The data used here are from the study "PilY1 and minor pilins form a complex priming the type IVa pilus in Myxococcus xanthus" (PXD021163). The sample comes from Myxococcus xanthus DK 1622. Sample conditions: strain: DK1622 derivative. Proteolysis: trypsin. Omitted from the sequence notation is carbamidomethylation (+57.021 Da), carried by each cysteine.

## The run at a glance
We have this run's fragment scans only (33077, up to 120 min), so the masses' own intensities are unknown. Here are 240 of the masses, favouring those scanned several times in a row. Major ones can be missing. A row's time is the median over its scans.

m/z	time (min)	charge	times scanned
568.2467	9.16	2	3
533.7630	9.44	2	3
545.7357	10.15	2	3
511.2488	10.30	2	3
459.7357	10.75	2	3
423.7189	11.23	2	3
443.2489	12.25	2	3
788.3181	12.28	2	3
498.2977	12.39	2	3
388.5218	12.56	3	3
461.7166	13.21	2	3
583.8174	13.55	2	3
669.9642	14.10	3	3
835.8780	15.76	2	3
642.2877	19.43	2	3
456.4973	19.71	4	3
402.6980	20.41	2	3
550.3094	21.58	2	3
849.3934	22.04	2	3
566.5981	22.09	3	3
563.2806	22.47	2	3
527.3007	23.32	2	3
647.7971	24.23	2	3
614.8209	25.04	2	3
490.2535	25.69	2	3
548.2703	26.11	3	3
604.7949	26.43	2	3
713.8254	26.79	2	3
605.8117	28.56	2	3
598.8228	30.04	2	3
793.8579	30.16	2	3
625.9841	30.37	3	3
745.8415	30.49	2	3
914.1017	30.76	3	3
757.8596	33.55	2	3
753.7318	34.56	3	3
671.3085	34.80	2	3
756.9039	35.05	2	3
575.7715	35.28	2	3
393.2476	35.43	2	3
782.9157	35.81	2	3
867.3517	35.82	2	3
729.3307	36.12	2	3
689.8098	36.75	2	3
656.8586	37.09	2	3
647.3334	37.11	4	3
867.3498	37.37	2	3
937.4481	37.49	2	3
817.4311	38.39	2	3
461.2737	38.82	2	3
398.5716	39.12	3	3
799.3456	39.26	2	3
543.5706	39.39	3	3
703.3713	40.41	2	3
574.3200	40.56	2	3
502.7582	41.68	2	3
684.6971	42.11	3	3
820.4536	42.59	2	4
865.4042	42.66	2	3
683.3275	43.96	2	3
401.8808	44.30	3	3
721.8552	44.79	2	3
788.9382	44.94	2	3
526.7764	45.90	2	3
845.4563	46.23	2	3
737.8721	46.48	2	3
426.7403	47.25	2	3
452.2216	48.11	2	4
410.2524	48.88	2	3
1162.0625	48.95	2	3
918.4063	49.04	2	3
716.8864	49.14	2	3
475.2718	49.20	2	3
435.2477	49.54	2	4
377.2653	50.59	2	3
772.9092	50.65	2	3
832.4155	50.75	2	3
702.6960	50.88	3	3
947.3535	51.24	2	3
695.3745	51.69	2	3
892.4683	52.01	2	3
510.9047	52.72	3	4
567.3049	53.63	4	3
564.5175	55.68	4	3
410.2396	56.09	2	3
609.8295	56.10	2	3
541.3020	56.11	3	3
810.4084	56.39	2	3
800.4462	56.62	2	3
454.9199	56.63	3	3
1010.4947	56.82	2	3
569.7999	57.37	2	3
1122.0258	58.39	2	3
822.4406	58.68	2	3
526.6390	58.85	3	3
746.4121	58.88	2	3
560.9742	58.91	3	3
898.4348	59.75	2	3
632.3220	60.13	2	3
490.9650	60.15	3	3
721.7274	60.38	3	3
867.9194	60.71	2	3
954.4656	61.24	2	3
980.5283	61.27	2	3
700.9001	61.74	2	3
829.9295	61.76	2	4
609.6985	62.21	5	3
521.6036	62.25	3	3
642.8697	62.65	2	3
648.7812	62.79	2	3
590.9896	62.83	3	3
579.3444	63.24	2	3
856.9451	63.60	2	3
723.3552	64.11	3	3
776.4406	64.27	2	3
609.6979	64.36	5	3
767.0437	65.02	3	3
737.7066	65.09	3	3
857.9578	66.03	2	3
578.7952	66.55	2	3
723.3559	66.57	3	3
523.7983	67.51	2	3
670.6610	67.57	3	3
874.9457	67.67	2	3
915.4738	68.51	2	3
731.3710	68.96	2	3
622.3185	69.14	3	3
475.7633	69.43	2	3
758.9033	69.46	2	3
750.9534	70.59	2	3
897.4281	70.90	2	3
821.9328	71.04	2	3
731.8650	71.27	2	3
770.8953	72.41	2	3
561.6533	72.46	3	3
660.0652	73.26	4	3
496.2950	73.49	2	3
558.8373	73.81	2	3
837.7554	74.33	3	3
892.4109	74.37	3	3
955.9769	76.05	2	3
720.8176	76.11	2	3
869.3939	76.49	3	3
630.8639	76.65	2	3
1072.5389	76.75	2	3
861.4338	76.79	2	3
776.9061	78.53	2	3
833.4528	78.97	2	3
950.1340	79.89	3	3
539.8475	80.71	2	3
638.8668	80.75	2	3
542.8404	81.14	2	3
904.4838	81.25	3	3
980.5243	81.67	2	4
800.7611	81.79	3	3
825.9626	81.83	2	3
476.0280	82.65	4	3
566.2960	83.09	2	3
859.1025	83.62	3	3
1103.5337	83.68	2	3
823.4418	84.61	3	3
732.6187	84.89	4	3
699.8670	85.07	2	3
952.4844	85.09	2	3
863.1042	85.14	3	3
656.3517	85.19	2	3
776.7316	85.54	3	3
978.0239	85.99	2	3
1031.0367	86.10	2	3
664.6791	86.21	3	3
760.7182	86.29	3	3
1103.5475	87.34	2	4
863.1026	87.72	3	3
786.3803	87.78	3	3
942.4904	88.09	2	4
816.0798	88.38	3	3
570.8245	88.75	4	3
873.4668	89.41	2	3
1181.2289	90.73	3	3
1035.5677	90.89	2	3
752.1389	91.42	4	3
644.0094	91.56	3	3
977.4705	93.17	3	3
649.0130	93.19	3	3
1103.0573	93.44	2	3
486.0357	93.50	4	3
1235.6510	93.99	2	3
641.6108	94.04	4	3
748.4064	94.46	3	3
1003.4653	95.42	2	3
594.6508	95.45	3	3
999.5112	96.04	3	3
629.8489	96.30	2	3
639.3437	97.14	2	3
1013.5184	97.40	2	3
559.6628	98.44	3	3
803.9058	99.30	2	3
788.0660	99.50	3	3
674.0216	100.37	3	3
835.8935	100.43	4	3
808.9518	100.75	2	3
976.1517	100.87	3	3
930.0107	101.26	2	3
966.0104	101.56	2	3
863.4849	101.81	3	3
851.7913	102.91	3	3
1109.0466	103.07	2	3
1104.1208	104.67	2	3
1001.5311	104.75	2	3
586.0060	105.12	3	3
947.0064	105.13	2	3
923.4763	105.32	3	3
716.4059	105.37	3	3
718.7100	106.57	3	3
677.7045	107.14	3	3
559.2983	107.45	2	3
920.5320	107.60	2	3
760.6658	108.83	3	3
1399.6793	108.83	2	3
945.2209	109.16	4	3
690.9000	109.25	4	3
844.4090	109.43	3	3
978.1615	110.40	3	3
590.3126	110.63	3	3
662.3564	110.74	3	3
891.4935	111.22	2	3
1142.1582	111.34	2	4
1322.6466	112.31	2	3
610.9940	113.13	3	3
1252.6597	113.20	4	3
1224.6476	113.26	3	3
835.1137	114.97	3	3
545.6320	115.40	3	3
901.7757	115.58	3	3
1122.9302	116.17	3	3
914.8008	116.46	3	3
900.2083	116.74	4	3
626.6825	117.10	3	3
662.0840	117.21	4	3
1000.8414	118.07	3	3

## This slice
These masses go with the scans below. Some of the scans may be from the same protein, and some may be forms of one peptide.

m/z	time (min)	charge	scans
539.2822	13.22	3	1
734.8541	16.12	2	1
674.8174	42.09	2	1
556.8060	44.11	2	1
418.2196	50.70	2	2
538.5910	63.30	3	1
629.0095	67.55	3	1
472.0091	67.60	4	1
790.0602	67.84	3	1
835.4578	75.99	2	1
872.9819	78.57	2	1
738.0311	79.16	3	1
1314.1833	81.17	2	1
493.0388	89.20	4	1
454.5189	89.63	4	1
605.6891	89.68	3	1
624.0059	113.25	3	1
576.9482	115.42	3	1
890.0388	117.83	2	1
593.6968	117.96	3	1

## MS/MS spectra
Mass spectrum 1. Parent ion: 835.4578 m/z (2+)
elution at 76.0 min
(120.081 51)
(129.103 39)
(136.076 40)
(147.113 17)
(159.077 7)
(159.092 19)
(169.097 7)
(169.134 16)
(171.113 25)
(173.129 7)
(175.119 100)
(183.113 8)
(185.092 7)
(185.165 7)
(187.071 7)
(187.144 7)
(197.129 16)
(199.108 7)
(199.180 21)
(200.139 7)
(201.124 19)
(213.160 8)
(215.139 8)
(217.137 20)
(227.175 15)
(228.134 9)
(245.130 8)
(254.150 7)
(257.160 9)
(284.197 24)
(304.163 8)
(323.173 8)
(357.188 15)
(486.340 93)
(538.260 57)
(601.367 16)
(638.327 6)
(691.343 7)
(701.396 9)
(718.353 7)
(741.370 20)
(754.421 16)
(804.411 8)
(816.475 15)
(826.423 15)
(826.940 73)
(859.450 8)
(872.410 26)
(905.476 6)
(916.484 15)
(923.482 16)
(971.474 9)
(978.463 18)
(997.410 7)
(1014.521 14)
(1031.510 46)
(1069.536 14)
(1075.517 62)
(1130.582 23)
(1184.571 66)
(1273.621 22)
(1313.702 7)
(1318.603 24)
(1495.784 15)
Peptide call: RAEAVQVWEDVLVR [strong]
Source protein: Tetratricopeptide repeat protein (MXAN_2000, Q1DAT8)
Assignments: y1 175.12, y4 486.34, y5 601.37, y7 916.48, b3 357.19, b7 754.42, b9 1069.54, b10 1184.57, b13 1495.78, y2-NH3 257.16, b6-NH3 638.33, b8-NH3 923.48, p-NH3++ 826.94, immonium W 159.09

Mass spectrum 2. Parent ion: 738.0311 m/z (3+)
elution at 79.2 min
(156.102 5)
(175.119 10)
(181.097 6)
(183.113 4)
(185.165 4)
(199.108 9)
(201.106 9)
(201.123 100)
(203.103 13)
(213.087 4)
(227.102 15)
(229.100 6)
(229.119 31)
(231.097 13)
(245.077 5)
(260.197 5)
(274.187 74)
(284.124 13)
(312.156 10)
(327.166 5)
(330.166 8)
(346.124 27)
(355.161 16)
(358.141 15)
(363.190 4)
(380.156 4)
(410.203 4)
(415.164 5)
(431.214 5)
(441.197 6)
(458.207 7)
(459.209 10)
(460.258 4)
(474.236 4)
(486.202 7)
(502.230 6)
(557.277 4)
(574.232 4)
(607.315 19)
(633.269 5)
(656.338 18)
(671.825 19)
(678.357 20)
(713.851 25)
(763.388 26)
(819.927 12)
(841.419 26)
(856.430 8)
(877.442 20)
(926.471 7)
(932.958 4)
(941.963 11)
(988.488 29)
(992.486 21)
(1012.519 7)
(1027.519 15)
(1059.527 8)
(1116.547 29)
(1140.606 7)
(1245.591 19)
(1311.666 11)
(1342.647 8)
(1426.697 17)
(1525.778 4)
Peptide call: DITEDLVDGNLTYRPFSEK [very strong]
Source protein: Teichoic acid biosynthesis protein (MXAN_1404, Q1DCG2)
Assignments: y3 363.19, y5 607.32, y7 926.47, y8 1027.52, y9 1140.61, y11 1311.67, y11++ 656.34, y12 1426.70, y12++ 713.85, y13 1525.78, y13++ 763.39, y14++ 819.93, y15++ 877.44, y16++ 941.96, y17++ 992.49, b2 229.12, b3 330.17, b4 459.21, b5 574.23, y16-H2O++ 932.96, b3-H2O 312.16, b4-H2O 441.20, a2 201.12, a4 431.21, int. TE-CO 203.10, int. TE-H2O 213.09, int. TE 231.10, int. ED 245.08, int. TED 346.12
Likely also present: MPEGAFYAFADVR (2+, m/z 737.35): y1 175.12, b2 229.10, y2 274.19, b3 358.14, b4 415.16, b5 486.20, b6 633.27, y6 678.36, y7 841.42, y8 988.49, y9 1059.53, y10 1116.55, y11 1245.59, y12 1342.65

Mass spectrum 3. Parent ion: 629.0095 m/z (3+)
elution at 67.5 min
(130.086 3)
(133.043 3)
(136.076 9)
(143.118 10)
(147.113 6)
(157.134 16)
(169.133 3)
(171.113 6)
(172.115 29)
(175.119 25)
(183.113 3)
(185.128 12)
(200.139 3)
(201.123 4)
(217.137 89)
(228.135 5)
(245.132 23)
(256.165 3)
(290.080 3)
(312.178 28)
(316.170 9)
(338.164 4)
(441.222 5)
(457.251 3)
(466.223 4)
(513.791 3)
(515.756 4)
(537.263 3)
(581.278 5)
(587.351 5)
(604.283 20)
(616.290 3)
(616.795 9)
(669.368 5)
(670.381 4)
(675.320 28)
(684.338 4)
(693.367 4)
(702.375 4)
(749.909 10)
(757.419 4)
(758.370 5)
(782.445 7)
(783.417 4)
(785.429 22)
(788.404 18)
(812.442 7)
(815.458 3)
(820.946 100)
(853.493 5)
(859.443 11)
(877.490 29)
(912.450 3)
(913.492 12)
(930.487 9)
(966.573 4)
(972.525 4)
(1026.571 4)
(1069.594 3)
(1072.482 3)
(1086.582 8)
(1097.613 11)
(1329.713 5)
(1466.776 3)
Peptide call: MLAALREQLALAYEHR [very strong]
Source protein: Teichoic acid biosynthesis protein (MXAN_1404, Q1DCG2)
Assignments: y1 175.12, y2 312.18, y3 441.22, y4 604.28, y5 675.32, y5++ 338.16, y6 788.40, y7 859.44, y8 972.53, y11++ 693.37, y12++ 749.91, y14++ 820.95, y15++ 877.49, b2 245.13, b3 316.17, b7 785.43, b8 913.49, b8++ 457.25, b9 1026.57, b9++ 513.79, b10 1097.61, a2 217.14, int. LA-CO 157.13, int. LA 185.13, int. LAA 256.17, immonium Y 136.08
Likely also present: AVGVDLDGELLR (2+, m/z 628.85): b2 171.11, b3 228.14, y5 587.35, y6 702.38, y7 815.46, y8 930.49, y10 1086.58

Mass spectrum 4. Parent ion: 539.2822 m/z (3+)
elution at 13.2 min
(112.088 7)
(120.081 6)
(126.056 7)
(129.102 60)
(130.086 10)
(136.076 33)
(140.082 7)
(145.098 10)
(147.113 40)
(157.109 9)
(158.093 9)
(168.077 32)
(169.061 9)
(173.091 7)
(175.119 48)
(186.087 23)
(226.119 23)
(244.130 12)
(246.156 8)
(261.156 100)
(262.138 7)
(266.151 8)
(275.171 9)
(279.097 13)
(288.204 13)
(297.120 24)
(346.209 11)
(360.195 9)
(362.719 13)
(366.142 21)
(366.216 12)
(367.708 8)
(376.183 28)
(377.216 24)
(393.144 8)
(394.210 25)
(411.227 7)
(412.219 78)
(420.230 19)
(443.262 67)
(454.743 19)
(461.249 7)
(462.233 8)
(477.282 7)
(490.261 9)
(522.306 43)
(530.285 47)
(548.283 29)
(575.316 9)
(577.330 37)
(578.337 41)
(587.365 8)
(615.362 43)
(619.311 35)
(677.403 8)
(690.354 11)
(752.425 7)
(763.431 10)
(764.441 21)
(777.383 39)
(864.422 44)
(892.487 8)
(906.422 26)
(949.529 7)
Peptide call: RPFLTHSSAASTGQR [very strong]
Source protein: Lipoprotein (MXAN_5308, Q1D1L4)
Assignments: y1 175.12, y3 360.20, y4 461.25, y5 548.28, y6 619.31, y7 690.35, y8 777.38, y9 864.42, b5 615.36, b6 752.43, b7++ 420.23, y1-H2O 157.11, y1-NH3 158.09, b6-H2O++ 367.71, b7-H2O++ 411.23, b8-H2O++ 454.74, b9-H2O++ 490.26, a5 587.37, immonium R-NH3 112.09, immonium F 120.08

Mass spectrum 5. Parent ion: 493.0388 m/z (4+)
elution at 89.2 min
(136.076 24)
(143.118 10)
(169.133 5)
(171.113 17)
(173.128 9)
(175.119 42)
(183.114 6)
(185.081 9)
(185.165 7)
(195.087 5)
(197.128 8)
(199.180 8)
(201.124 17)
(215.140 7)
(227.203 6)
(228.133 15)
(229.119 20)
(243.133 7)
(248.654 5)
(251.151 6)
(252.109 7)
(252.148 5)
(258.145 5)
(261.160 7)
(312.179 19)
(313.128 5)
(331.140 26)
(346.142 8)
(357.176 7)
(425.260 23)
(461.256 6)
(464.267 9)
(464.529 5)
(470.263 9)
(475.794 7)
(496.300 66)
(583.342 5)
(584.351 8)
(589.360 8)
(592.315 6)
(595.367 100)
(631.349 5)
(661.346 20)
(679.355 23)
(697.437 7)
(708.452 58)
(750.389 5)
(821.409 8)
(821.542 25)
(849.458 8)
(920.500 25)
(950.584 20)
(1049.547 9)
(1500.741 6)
Peptide call: VGGHLGASLGAVELIVALHR [very strong]
Source protein: 1-deoxy-D-xylulose-5-phosphate synthase (dxs, Q1D3G4)
Assignments: y1 175.12, y2 312.18, y3 425.26, y4 496.30, y4++ 248.65, y5 595.37, y6 708.45, y7 821.54, y8 950.58, y8++ 475.79, y11++ 589.36, b5 464.27, b7 592.32, b8 679.36, b10 849.46, b11 920.50, b14++ 631.35, b8-H2O 661.35, int. LG-CO 143.12, int. LG 171.11, int. SL-CO 173.13, int. SL-H2O 183.11, int. GH 195.09, int. SL 201.12, int. EL-CO 215.14, int. GAV 228.13, int. VE 229.12, int. EL 243.13, int. HL 251.15, int. GGH 252.11, int. SLG 258.15, int. GAVE 357.18

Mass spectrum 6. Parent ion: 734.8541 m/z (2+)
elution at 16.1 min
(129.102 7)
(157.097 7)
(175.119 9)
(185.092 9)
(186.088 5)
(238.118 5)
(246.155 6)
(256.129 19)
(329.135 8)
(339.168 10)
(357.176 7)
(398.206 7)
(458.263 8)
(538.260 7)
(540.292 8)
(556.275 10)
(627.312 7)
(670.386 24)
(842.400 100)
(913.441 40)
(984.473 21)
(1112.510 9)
Peptide call: SPATQAAPPSDAEAR [very strong]
Source protein: Uncharacterized protein (MXAN_6761, Q1CXJ5)
Assignments: y1 175.12, y2 246.16, y8 842.40, y9 913.44, y10 984.47, b2 185.09, b3 256.13, b4 357.18, b6 556.28, b7 627.31, b3-H2O 238.12, b4-H2O 339.17, b6-H2O 538.26, a2 157.10, int. PATQ 398.21

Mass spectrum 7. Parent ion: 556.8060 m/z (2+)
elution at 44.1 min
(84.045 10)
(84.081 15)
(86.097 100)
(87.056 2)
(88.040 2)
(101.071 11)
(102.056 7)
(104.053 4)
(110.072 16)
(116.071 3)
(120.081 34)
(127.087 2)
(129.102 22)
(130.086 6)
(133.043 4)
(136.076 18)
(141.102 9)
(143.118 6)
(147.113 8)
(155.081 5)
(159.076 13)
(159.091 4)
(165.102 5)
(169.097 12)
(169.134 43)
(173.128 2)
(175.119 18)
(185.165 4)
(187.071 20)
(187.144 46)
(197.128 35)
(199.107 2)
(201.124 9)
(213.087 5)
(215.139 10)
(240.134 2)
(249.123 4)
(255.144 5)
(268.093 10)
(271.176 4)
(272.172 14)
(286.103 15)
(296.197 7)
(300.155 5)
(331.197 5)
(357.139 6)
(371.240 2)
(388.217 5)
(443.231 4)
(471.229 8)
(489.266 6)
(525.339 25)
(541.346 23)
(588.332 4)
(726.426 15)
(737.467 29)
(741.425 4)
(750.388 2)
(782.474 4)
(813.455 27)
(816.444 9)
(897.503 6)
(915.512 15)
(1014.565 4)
Peptide call: DALSGQGLVPR [very strong]
Source protein: Ferredoxin-related protein (MXAN_2724, Q1D8T2)
Assignments: y1 175.12, y2 272.17, y3 371.24, y5 541.35, y5++ 271.18, y7 726.43, y8 813.46, b2 187.07, b3 300.16, y2-NH3 255.14, a1 88.04, a2 159.08, immonium Q-NH3 84.05, immonium L/I 86.10, immonium Q 101.07

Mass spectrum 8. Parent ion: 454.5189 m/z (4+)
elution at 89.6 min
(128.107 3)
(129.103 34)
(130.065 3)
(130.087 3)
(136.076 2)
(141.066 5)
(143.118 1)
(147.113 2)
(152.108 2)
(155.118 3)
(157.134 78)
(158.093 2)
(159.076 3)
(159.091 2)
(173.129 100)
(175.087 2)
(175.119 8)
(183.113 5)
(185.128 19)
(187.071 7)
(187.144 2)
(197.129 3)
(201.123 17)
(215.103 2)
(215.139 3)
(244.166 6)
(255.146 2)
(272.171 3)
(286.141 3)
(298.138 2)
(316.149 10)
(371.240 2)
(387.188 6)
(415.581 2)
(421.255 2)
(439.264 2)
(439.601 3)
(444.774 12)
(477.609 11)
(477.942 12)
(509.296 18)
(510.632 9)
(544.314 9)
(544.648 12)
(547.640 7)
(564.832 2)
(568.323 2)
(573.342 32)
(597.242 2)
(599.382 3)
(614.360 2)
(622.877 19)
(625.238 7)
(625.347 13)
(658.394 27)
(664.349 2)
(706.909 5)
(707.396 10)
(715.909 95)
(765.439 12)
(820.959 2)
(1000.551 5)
Peptide call: ALTVDAVKEFLTRVPR [very strong]
Source protein: Teichoic acid biosynthesis protein (MXAN_1404, Q1DCG2)
Assignments: y1 175.12, y2 272.17, y3 371.24, y7++ 444.77, y8++ 509.30, y9++ 573.34, y10++ 622.88, y11++ 658.39, y11+++ 439.26, y12++ 715.91, y12+++ 477.61, y13++ 765.44, y13+++ 510.63, y14+++ 544.31, b2 185.13, y1-NH3 158.09, y2-NH3 255.15, y8-NH3 1000.55, y9-NH3++ 564.83, y10-NH3++ 614.36, y12-H2O++ 706.91, y12-NH3++ 707.40, a2 157.13, int. DA-CO 159.08, int. TV-CO 173.13, int. TV-H2O 183.11, int. DA 187.07, int. LT-CO 187.14, int. VP 197.13, int. TV 201.12, int. VD 215.10, int. LT 215.14, int. VDA 286.14, int. TVD-H2O 298.14, int. TVD 316.15, int. TVDA 387.19, y11+++ isotope 439.60, y12+++ isotope 477.94, y14+++ isotope 544.65

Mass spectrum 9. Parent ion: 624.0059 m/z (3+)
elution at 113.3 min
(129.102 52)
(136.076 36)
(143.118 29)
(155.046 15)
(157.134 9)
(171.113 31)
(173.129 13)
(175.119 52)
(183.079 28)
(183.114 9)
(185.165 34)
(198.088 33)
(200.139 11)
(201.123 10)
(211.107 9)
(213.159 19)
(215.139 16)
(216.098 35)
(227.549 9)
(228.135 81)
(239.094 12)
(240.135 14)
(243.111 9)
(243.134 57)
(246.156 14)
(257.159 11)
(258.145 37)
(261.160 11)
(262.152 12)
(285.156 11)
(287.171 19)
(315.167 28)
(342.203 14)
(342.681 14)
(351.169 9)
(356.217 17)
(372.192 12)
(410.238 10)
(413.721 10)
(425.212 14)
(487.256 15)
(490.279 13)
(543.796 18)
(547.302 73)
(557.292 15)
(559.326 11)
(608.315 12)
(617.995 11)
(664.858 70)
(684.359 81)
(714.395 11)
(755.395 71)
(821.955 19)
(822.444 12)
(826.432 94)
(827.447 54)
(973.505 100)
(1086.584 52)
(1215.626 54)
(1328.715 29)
Peptide call: GGLGSAVLELFAAHGLMAR [very strong]
Source protein: 1-deoxy-D-xylulose-5-phosphate synthase (dxs, Q1D3G4)
Assignments: y1 175.12, y2 246.16, y4 490.28, y5 547.30, y6 684.36, y6++ 342.68, y7 755.40, y8 826.43, y8++ 413.72, y9 973.51, y9++ 487.26, y10 1086.58, y10++ 543.80, y11 1215.63, y11++ 608.32, y12 1328.72, y12++ 664.86, y13++ 714.40, b3 228.14, b4 285.16, b5 372.19, b6-H2O 425.21, a3 200.14, a4 257.16, p-H2O+++ 618.00, int. GL-CO 143.12, int. GL 171.11, int. VL-CO 185.17, int. GSA-H2O 198.09, int. VL 213.16, int. LE-CO 215.14, int. GSA 216.10, int. LGS-H2O 240.14, int. LE 243.13, int. LGS 258.15, int. LF 261.16, int. GLGS 315.17, int. VLE 342.20, int. LEL 356.22

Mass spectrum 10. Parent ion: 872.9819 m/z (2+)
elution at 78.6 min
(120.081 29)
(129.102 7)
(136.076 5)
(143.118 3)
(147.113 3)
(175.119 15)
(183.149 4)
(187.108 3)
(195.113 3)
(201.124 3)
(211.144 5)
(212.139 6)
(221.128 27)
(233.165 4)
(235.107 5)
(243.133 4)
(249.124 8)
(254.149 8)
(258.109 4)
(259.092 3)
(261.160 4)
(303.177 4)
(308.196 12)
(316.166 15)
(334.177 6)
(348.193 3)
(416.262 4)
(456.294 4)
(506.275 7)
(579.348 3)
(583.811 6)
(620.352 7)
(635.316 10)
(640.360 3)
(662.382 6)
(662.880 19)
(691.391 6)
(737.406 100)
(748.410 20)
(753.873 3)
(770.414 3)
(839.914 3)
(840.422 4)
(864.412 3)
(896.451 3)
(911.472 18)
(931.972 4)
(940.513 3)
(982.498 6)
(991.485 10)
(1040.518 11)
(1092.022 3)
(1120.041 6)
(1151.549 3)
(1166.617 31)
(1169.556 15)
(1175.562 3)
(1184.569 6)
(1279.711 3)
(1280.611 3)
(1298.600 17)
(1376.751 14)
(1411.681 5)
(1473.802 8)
Peptide call: GTLPPLPEGLGAGEAPLR [strong]
Source protein: 1-deoxy-D-xylulose-5-phosphate synthase (dxs, Q1D3G4)
Assignments: y1 175.12, y4 456.29, y8 770.41, y10 940.51, y12 1166.62, y12++ 583.81, y13 1279.71, y13++ 640.36, y14 1376.75, y15 1473.80, y15++ 737.41, b6 579.35, b3-H2O 254.15, int. AGE 258.11, int. LPP 308.20
Likely also present: VSFLEEEYGAGFIQR (2+, m/z 872.93): b2 187.11, y2 303.18, b3 334.18, y3 416.26, y5 620.35, y6 691.39, y7 748.41, y8 911.47, y9 1040.52, y10 1169.56, y11 1298.60, y12 1411.68

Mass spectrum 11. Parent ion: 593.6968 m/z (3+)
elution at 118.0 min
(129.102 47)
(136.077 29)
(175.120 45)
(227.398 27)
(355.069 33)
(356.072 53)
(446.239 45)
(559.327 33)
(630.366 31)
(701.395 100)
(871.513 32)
Peptide call: LTLVTLGPLGIAALEAAR [strong]
Source protein: 1-deoxy-D-xylulose-5-phosphate synthase (dxs, Q1D3G4)
Assignments: y1 175.12, y4 446.24, y5 559.33, y6 630.37, y7 701.40, y9 871.51

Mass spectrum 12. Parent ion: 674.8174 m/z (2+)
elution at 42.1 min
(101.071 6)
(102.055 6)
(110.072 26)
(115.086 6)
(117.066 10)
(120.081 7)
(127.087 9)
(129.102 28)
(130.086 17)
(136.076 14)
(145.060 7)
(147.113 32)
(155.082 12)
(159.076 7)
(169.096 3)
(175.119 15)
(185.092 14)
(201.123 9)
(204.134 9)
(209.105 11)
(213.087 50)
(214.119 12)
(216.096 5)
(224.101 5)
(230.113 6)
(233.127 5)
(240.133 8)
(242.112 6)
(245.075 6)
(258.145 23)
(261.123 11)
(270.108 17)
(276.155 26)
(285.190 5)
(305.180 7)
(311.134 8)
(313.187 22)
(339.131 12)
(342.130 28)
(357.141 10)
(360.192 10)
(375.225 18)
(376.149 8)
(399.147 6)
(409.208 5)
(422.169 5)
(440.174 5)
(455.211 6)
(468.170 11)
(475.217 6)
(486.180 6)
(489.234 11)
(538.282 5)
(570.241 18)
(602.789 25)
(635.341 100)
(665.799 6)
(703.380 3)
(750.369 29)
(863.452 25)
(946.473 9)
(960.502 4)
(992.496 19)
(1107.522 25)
Peptide call: SGPDELDPYVEK [very strong]
Source protein: Tetratricopeptide repeat protein (MXAN_2000, Q1DAT8)
Assignments: y1 147.11, y2 276.16, y3 375.23, y4 538.28, y5 635.34, y6 750.37, y7 863.45, y8 992.50, y9 1107.52, y10++ 602.79, b2 145.06, b3 242.11, b4 357.14, b5 486.18, y1-H2O 129.10, y1-NH3 130.09, y2-H2O 258.15, b3-H2O 224.10, b4-H2O 339.13, b5-H2O 468.17, a2 117.07, a3 214.12, int. GP-CO 127.09, int. GP 155.08, int. PD-CO 185.09, int. PD 213.09, int. PY-CO 233.13, int. DE 245.08, int. PY 261.12, int. GPD 270.11, int. PDE 342.13, int. PYV 360.19, int. DPY 376.15, int. PDEL 455.21, int. DPYV 475.22, int. LDPY 489.23, int. PDELD 570.24, immonium E 102.06, immonium Y 136.08

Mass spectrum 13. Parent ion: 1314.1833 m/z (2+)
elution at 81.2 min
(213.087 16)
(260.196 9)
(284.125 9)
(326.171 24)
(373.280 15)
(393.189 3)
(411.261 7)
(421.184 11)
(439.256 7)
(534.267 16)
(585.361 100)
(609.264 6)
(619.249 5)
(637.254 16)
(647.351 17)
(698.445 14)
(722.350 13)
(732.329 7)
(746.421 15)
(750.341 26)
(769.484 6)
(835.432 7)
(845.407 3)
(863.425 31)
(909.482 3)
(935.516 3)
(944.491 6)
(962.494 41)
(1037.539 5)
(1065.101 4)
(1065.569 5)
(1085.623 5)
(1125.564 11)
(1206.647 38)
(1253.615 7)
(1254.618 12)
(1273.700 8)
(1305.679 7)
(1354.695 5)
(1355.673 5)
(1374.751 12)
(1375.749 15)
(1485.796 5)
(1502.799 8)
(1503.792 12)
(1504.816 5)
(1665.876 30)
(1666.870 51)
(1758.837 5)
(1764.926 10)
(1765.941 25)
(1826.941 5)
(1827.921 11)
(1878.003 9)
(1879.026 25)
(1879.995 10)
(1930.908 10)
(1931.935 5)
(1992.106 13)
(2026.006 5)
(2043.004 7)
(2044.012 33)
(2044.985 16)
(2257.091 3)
Peptide call: SEPGEHLLVYQTSTTNTALPDILK [very strong]
Source protein: Teichoic acid biosynthesis protein (MXAN_1404, Q1DCG2)
Assignments: y2 260.20, y3 373.28, y5 585.36, y6 698.45, y7 769.48, y10 1085.62, y12 1273.70, y13 1374.75, y14 1502.80, y15 1665.88, y16 1764.93, y17 1878.00, b6 637.25, b7 750.34, b8 863.43, b9 962.49, b10 1125.56, b11 1253.62, b19 2043.00, y14-NH3 1485.80, b6-H2O 619.25, b7-H2O 732.33, b8-H2O 845.41, b9-H2O 944.49, b19-NH3 2026.01, a6 609.26, a7 722.35, a8 835.43, p-NH3++ 1305.68, int. PD 213.09, int. EPG 284.13, int. LPD 326.17, int. PGEH 421.18, int. LPDI 439.26, int. PGEHL 534.27, int. PGEHLL 647.35, y13 isotope 1375.75, y14 isotope 1503.79, y15 isotope 1666.87

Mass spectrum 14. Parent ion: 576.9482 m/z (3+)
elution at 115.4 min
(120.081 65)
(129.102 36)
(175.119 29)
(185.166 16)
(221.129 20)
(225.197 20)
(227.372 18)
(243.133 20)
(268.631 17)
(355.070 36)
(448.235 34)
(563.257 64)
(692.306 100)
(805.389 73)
Peptide call: TFSEAFAAVLEDAMAR [strong]
Source protein: 1-deoxy-D-xylulose-5-phosphate synthase (dxs, Q1D3G4)
Assignments: y1 175.12, y4 448.24, y5 563.26, y6 692.31, y7 805.39, a2 221.13, int. LE 243.13, immonium F 120.08

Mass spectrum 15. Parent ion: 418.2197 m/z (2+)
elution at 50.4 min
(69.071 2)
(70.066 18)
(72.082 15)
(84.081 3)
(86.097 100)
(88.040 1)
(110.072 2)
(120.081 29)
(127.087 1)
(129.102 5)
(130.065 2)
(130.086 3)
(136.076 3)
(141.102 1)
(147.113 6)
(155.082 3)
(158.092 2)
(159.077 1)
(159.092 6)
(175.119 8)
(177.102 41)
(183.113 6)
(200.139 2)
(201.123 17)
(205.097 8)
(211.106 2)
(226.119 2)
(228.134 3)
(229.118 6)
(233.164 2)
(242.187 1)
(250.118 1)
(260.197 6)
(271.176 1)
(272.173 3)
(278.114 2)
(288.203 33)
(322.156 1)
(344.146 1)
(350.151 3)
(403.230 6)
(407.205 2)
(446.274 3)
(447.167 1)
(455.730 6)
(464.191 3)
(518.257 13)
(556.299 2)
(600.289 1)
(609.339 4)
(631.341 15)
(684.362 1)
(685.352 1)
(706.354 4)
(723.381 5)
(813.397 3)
Peptide call: GFIDDLR [very strong]
Source protein: Teichoic acid biosynthesis protein (MXAN_1404, Q1DCG2)
Assignments: y1 175.12, y2 288.20, y3 403.23, y4 518.26, y5 631.34, b2 205.10, y1-NH3 158.09, y2-NH3 271.18, a2 177.10, int. ID-CO 201.12, int. ID 229.12, int. IDD 344.15, immonium L/I 86.10, immonium D 88.04, immonium F 120.08

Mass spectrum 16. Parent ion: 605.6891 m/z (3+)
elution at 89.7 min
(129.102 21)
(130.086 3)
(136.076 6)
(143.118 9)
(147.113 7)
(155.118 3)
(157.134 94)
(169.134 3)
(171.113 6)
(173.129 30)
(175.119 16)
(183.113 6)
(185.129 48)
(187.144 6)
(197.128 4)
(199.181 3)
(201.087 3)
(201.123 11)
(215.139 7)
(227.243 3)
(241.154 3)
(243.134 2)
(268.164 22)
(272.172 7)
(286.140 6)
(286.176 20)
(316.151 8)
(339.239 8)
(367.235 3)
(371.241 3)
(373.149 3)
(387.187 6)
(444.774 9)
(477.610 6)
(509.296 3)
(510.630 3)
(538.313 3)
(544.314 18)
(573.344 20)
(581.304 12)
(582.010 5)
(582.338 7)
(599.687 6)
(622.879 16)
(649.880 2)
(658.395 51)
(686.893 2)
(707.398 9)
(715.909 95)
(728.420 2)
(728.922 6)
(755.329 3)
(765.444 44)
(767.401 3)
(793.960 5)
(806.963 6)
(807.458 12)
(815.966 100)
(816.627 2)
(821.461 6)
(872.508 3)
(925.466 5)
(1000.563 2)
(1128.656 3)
The same neutral mass as scan 8, at another charge and at about the same time. Shared peaks include scan 8's y8++, y9++, y10++, y11++, y12++, y13++, y13+++ and y14+++.
Peptide call: ALTVDAVKEFLTRVPR [very strong]
Source protein: Teichoic acid biosynthesis protein (MXAN_1404, Q1DCG2)
Assignments: y1 175.12, y2 272.17, y3 371.24, y7++ 444.77, y8++ 509.30, y9++ 573.34, y10++ 622.88, y11++ 658.40, y12++ 715.91, y13++ 765.44, y13+++ 510.63, y14++ 815.97, y14+++ 544.31, y15++ 872.51, y15+++ 582.01, b2 185.13, b3 286.18, y8-NH3 1000.56, y9-NH3 1128.66, y11-NH3++ 649.88, y12-NH3++ 707.40, y14-H2O++ 806.96, y14-NH3++ 807.46, b3-H2O 268.16, b4-H2O 367.24, a2 157.13, p-H2O+++ 599.69, int. AV-CO 143.12, int. VP-CO 169.13, int. AV 171.11, int. TV-CO 173.13, int. TV-H2O 183.11, int. LT-CO 187.14, int. VP 197.13, int. TV 201.12, int. LT 215.14, int. VDA 286.14, int. TVD 316.15, int. TVDA 387.19

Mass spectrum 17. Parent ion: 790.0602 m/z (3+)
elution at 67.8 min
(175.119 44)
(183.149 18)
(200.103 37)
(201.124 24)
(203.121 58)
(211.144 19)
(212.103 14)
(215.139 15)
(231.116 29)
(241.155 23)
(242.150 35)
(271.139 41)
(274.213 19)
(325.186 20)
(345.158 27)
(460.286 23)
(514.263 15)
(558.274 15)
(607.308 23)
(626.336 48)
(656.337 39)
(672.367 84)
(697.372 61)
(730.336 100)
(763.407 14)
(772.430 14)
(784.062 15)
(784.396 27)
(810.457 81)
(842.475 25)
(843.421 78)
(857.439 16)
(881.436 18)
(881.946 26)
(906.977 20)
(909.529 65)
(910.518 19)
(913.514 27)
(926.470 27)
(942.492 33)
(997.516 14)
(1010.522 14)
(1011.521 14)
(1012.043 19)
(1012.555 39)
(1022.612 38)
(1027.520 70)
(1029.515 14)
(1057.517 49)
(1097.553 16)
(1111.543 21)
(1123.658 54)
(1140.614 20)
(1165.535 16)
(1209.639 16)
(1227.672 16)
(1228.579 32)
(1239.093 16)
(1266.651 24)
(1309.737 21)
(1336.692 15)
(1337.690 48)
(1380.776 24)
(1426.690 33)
Against scan 2, the neutral mass is about 156.09 Da heavier. Recurring here: that scan's y5, y7, y8, y9, y11++ and y12. Shifted by that mass: that scan's b5 to 730.34 (b6 here).
Peptide call: RDITEDLVDGNLTYRPFSEK [strong]
Source protein: Teichoic acid biosynthesis protein (MXAN_1404, Q1DCG2)
Assignments: y5 607.31, y6 763.41, y7 926.47, y8 1027.52, y8++ 514.26, y9 1140.61, y11++ 656.34, y12 1426.69, b6 730.34, b7 843.42, b8 942.49, b9 1057.52, b11 1228.58, b15++ 881.44, b19++ 1111.54, a9 1029.52, p-H2O+++ 784.06, p-NH3+++ 784.40, b15++ isotope 881.95

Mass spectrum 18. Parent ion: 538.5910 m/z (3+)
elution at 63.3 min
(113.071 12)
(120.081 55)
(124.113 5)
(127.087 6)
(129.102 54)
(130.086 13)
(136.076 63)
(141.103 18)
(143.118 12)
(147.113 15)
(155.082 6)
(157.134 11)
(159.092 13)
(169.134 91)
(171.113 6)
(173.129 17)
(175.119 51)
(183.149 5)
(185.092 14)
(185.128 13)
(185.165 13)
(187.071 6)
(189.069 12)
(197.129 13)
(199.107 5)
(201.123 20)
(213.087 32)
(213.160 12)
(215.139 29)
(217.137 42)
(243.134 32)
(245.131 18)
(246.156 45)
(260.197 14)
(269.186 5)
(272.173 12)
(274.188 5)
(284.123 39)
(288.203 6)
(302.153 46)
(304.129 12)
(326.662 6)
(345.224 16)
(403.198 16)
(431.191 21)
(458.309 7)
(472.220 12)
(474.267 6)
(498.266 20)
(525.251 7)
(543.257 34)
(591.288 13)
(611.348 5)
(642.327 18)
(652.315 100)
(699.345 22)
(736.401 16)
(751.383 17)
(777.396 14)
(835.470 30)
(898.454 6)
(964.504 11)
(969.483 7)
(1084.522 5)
Peptide call: LMGMPDAFVPHGDAR [very strong]
Source protein: 1-deoxy-D-xylulose-5-phosphate synthase (dxs, Q1D3G4)
Assignments: y1 175.12, y2 246.16, y6 652.32, y6++ 326.66, y7 751.38, y8 898.45, y9 969.48, y10 1084.52, y11++ 591.29, b2 245.13, b3 302.15, a2 217.14, int. PDA 284.12, int. PDAF 431.19, immonium F 120.08
Likely also present: IEVYLDGLR (2+, m/z 539.30): b2 243.13, y2 288.20, y3 345.22, y6 736.40, y7 835.47, y8 964.50

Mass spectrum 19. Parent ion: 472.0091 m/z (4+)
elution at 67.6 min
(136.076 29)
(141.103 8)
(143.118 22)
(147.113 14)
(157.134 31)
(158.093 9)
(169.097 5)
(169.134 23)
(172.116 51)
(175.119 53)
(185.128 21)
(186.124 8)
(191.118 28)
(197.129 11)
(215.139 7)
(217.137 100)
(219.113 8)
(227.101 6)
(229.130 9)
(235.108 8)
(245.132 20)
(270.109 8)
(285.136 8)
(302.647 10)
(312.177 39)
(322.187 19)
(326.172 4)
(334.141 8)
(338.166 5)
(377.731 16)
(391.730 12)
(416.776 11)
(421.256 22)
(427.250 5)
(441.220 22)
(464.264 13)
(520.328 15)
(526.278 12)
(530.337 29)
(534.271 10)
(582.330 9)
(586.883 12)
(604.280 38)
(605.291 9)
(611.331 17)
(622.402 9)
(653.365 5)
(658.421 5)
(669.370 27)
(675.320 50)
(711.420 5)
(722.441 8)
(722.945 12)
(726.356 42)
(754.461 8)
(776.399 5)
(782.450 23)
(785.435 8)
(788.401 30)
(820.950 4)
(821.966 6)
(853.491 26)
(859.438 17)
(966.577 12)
The same neutral mass as scan 3, at another charge and at about the same time. Shared peaks include scan 3's y2, y3, y4, y5, y5++, y6, y7 and y14++.
Peptide call: MLAALREQLALAYEHR [very strong]
Source protein: Teichoic acid biosynthesis protein (MXAN_1404, Q1DCG2)
Assignments: y1 175.12, y2 312.18, y3 441.22, y4 604.28, y4++ 302.65, y5 675.32, y5++ 338.17, y6 788.40, y7 859.44, y14++ 820.95, b2 245.13, b7 785.44, y1-NH3 158.09, a2 217.14, immonium Y 136.08
Likely also present: AFDFAFAR (2+, m/z 472.74): b2 219.11, b3 334.14, y4 464.26, y5 611.33, y6 726.36

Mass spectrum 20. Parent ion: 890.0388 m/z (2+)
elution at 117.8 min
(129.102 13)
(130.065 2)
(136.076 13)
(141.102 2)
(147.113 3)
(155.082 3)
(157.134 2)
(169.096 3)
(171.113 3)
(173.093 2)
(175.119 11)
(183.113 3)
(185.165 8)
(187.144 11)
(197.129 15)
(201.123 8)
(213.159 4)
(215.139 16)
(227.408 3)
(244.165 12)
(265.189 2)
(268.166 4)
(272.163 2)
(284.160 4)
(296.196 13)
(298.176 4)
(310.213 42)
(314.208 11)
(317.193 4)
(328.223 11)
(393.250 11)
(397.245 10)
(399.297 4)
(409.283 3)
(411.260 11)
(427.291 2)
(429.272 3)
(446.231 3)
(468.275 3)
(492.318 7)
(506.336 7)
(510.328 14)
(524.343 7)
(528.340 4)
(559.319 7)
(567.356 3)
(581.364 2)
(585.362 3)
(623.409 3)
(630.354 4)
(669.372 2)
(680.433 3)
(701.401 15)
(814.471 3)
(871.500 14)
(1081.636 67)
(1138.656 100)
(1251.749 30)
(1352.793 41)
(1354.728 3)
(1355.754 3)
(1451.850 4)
The same neutral mass as scan 11, at another charge and at about the same time. The peaks in common include that scan's y1, y4, y5, y6, y7 and y9.
Peptide call: LTLVTLGPLGIAALEAAR [very strong]
Source protein: 1-deoxy-D-xylulose-5-phosphate synthase (dxs, Q1D3G4)
Assignments: y1 175.12, y3 317.19, y4 446.23, y5 559.32, y6 630.35, y7 701.40, y8 814.47, y9 871.50, y11 1081.64, y12 1138.66, y13 1251.75, y14 1352.79, y15 1451.85, b2 215.14, b3 328.22, b4 427.29, b5 528.34, b2-H2O 197.13, b3-H2O 310.21, b4-H2O 409.28, b5-H2O 510.33, b6-H2O 623.41, b7-H2O 680.43, a2 187.14, a4 399.30, int. GP 155.08, int. LG 171.11, int. VT-H2O 183.11, int. LV-CO 185.17, int. VT 201.12, int. LV 213.16, int. LGP 268.17, int. TLG 272.16, int. TLV-H2O 296.20, int. TLV 314.21

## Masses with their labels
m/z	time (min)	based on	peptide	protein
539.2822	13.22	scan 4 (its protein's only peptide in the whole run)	RPFLTHSSAASTGQR	Lipoprotein (Q1D1L4) (rests on one peptide)
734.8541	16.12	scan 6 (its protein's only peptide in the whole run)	SPATQAAPPSDAEAR	Uncharacterized protein (Q1CXJ5) (rests on one peptide)
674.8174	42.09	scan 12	SGPDELDPYVEK	Tetratricopeptide repeat protein (Q1DAT8)
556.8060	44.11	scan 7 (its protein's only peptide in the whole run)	DALSGQGLVPR	Ferredoxin-related protein (Q1D8T2) (rests on one peptide)
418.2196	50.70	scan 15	GFIDDLR	Teichoic acid biosynthesis protein (Q1DCG2)
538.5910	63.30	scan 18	LMGMPDAFVPHGDAR	dxs
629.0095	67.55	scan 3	MLAALREQLALAYEHR	Teichoic acid biosynthesis protein (Q1DCG2)
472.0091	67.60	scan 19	MLAALREQLALAYEHR	Teichoic acid biosynthesis protein (Q1DCG2)
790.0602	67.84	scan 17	RDITEDLVDGNLTYRPFSEK	Teichoic acid biosynthesis protein (Q1DCG2)
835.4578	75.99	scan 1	RAEAVQVWEDVLVR	Tetratricopeptide repeat protein (Q1DAT8)
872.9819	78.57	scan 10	GTLPPLPEGLGAGEAPLR	dxs
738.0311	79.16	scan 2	DITEDLVDGNLTYRPFSEK	Teichoic acid biosynthesis protein (Q1DCG2)
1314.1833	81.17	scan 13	SEPGEHLLVYQTSTTNTALPDILK	Teichoic acid biosynthesis protein (Q1DCG2)
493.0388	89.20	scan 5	VGGHLGASLGAVELIVALHR	dxs
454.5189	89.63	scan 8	ALTVDAVKEFLTRVPR	Teichoic acid biosynthesis protein (Q1DCG2)
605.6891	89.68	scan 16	ALTVDAVKEFLTRVPR	Teichoic acid biosynthesis protein (Q1DCG2)
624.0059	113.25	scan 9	GGLGSAVLELFAAHGLMAR	dxs
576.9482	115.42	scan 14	TFSEAFAAVLEDAMAR	dxs
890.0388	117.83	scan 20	LTLVTLGPLGIAALEAAR	dxs
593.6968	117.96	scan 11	LTLVTLGPLGIAALEAAR	dxs

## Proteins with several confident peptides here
- Scans 1 and 12: 2 peptides of Tetratricopeptide repeat protein (MXAN_2000, Q1DAT8). These scans cover residues 105-116 and 203-216 of its 240 residues.
- Scans 2, 3, 8, 13, 15, 16, 17 and 19: 6 peptides of Teichoic acid biosynthesis protein (MXAN_1404, Q1DCG2). These scans cover residues 194-217, 230-256, 309-324 and 340-355 of its 365 residues.
- Scans 5, 9, 10, 11, 14, 18 and 20: 6 peptides of 1-deoxy-D-xylulose-5-phosphate synthase (dxs, Q1D3G4). These scans cover residues 40-59, 277-292, 435-452, 465-482, 522-540 and 543-557 of its 583 residues.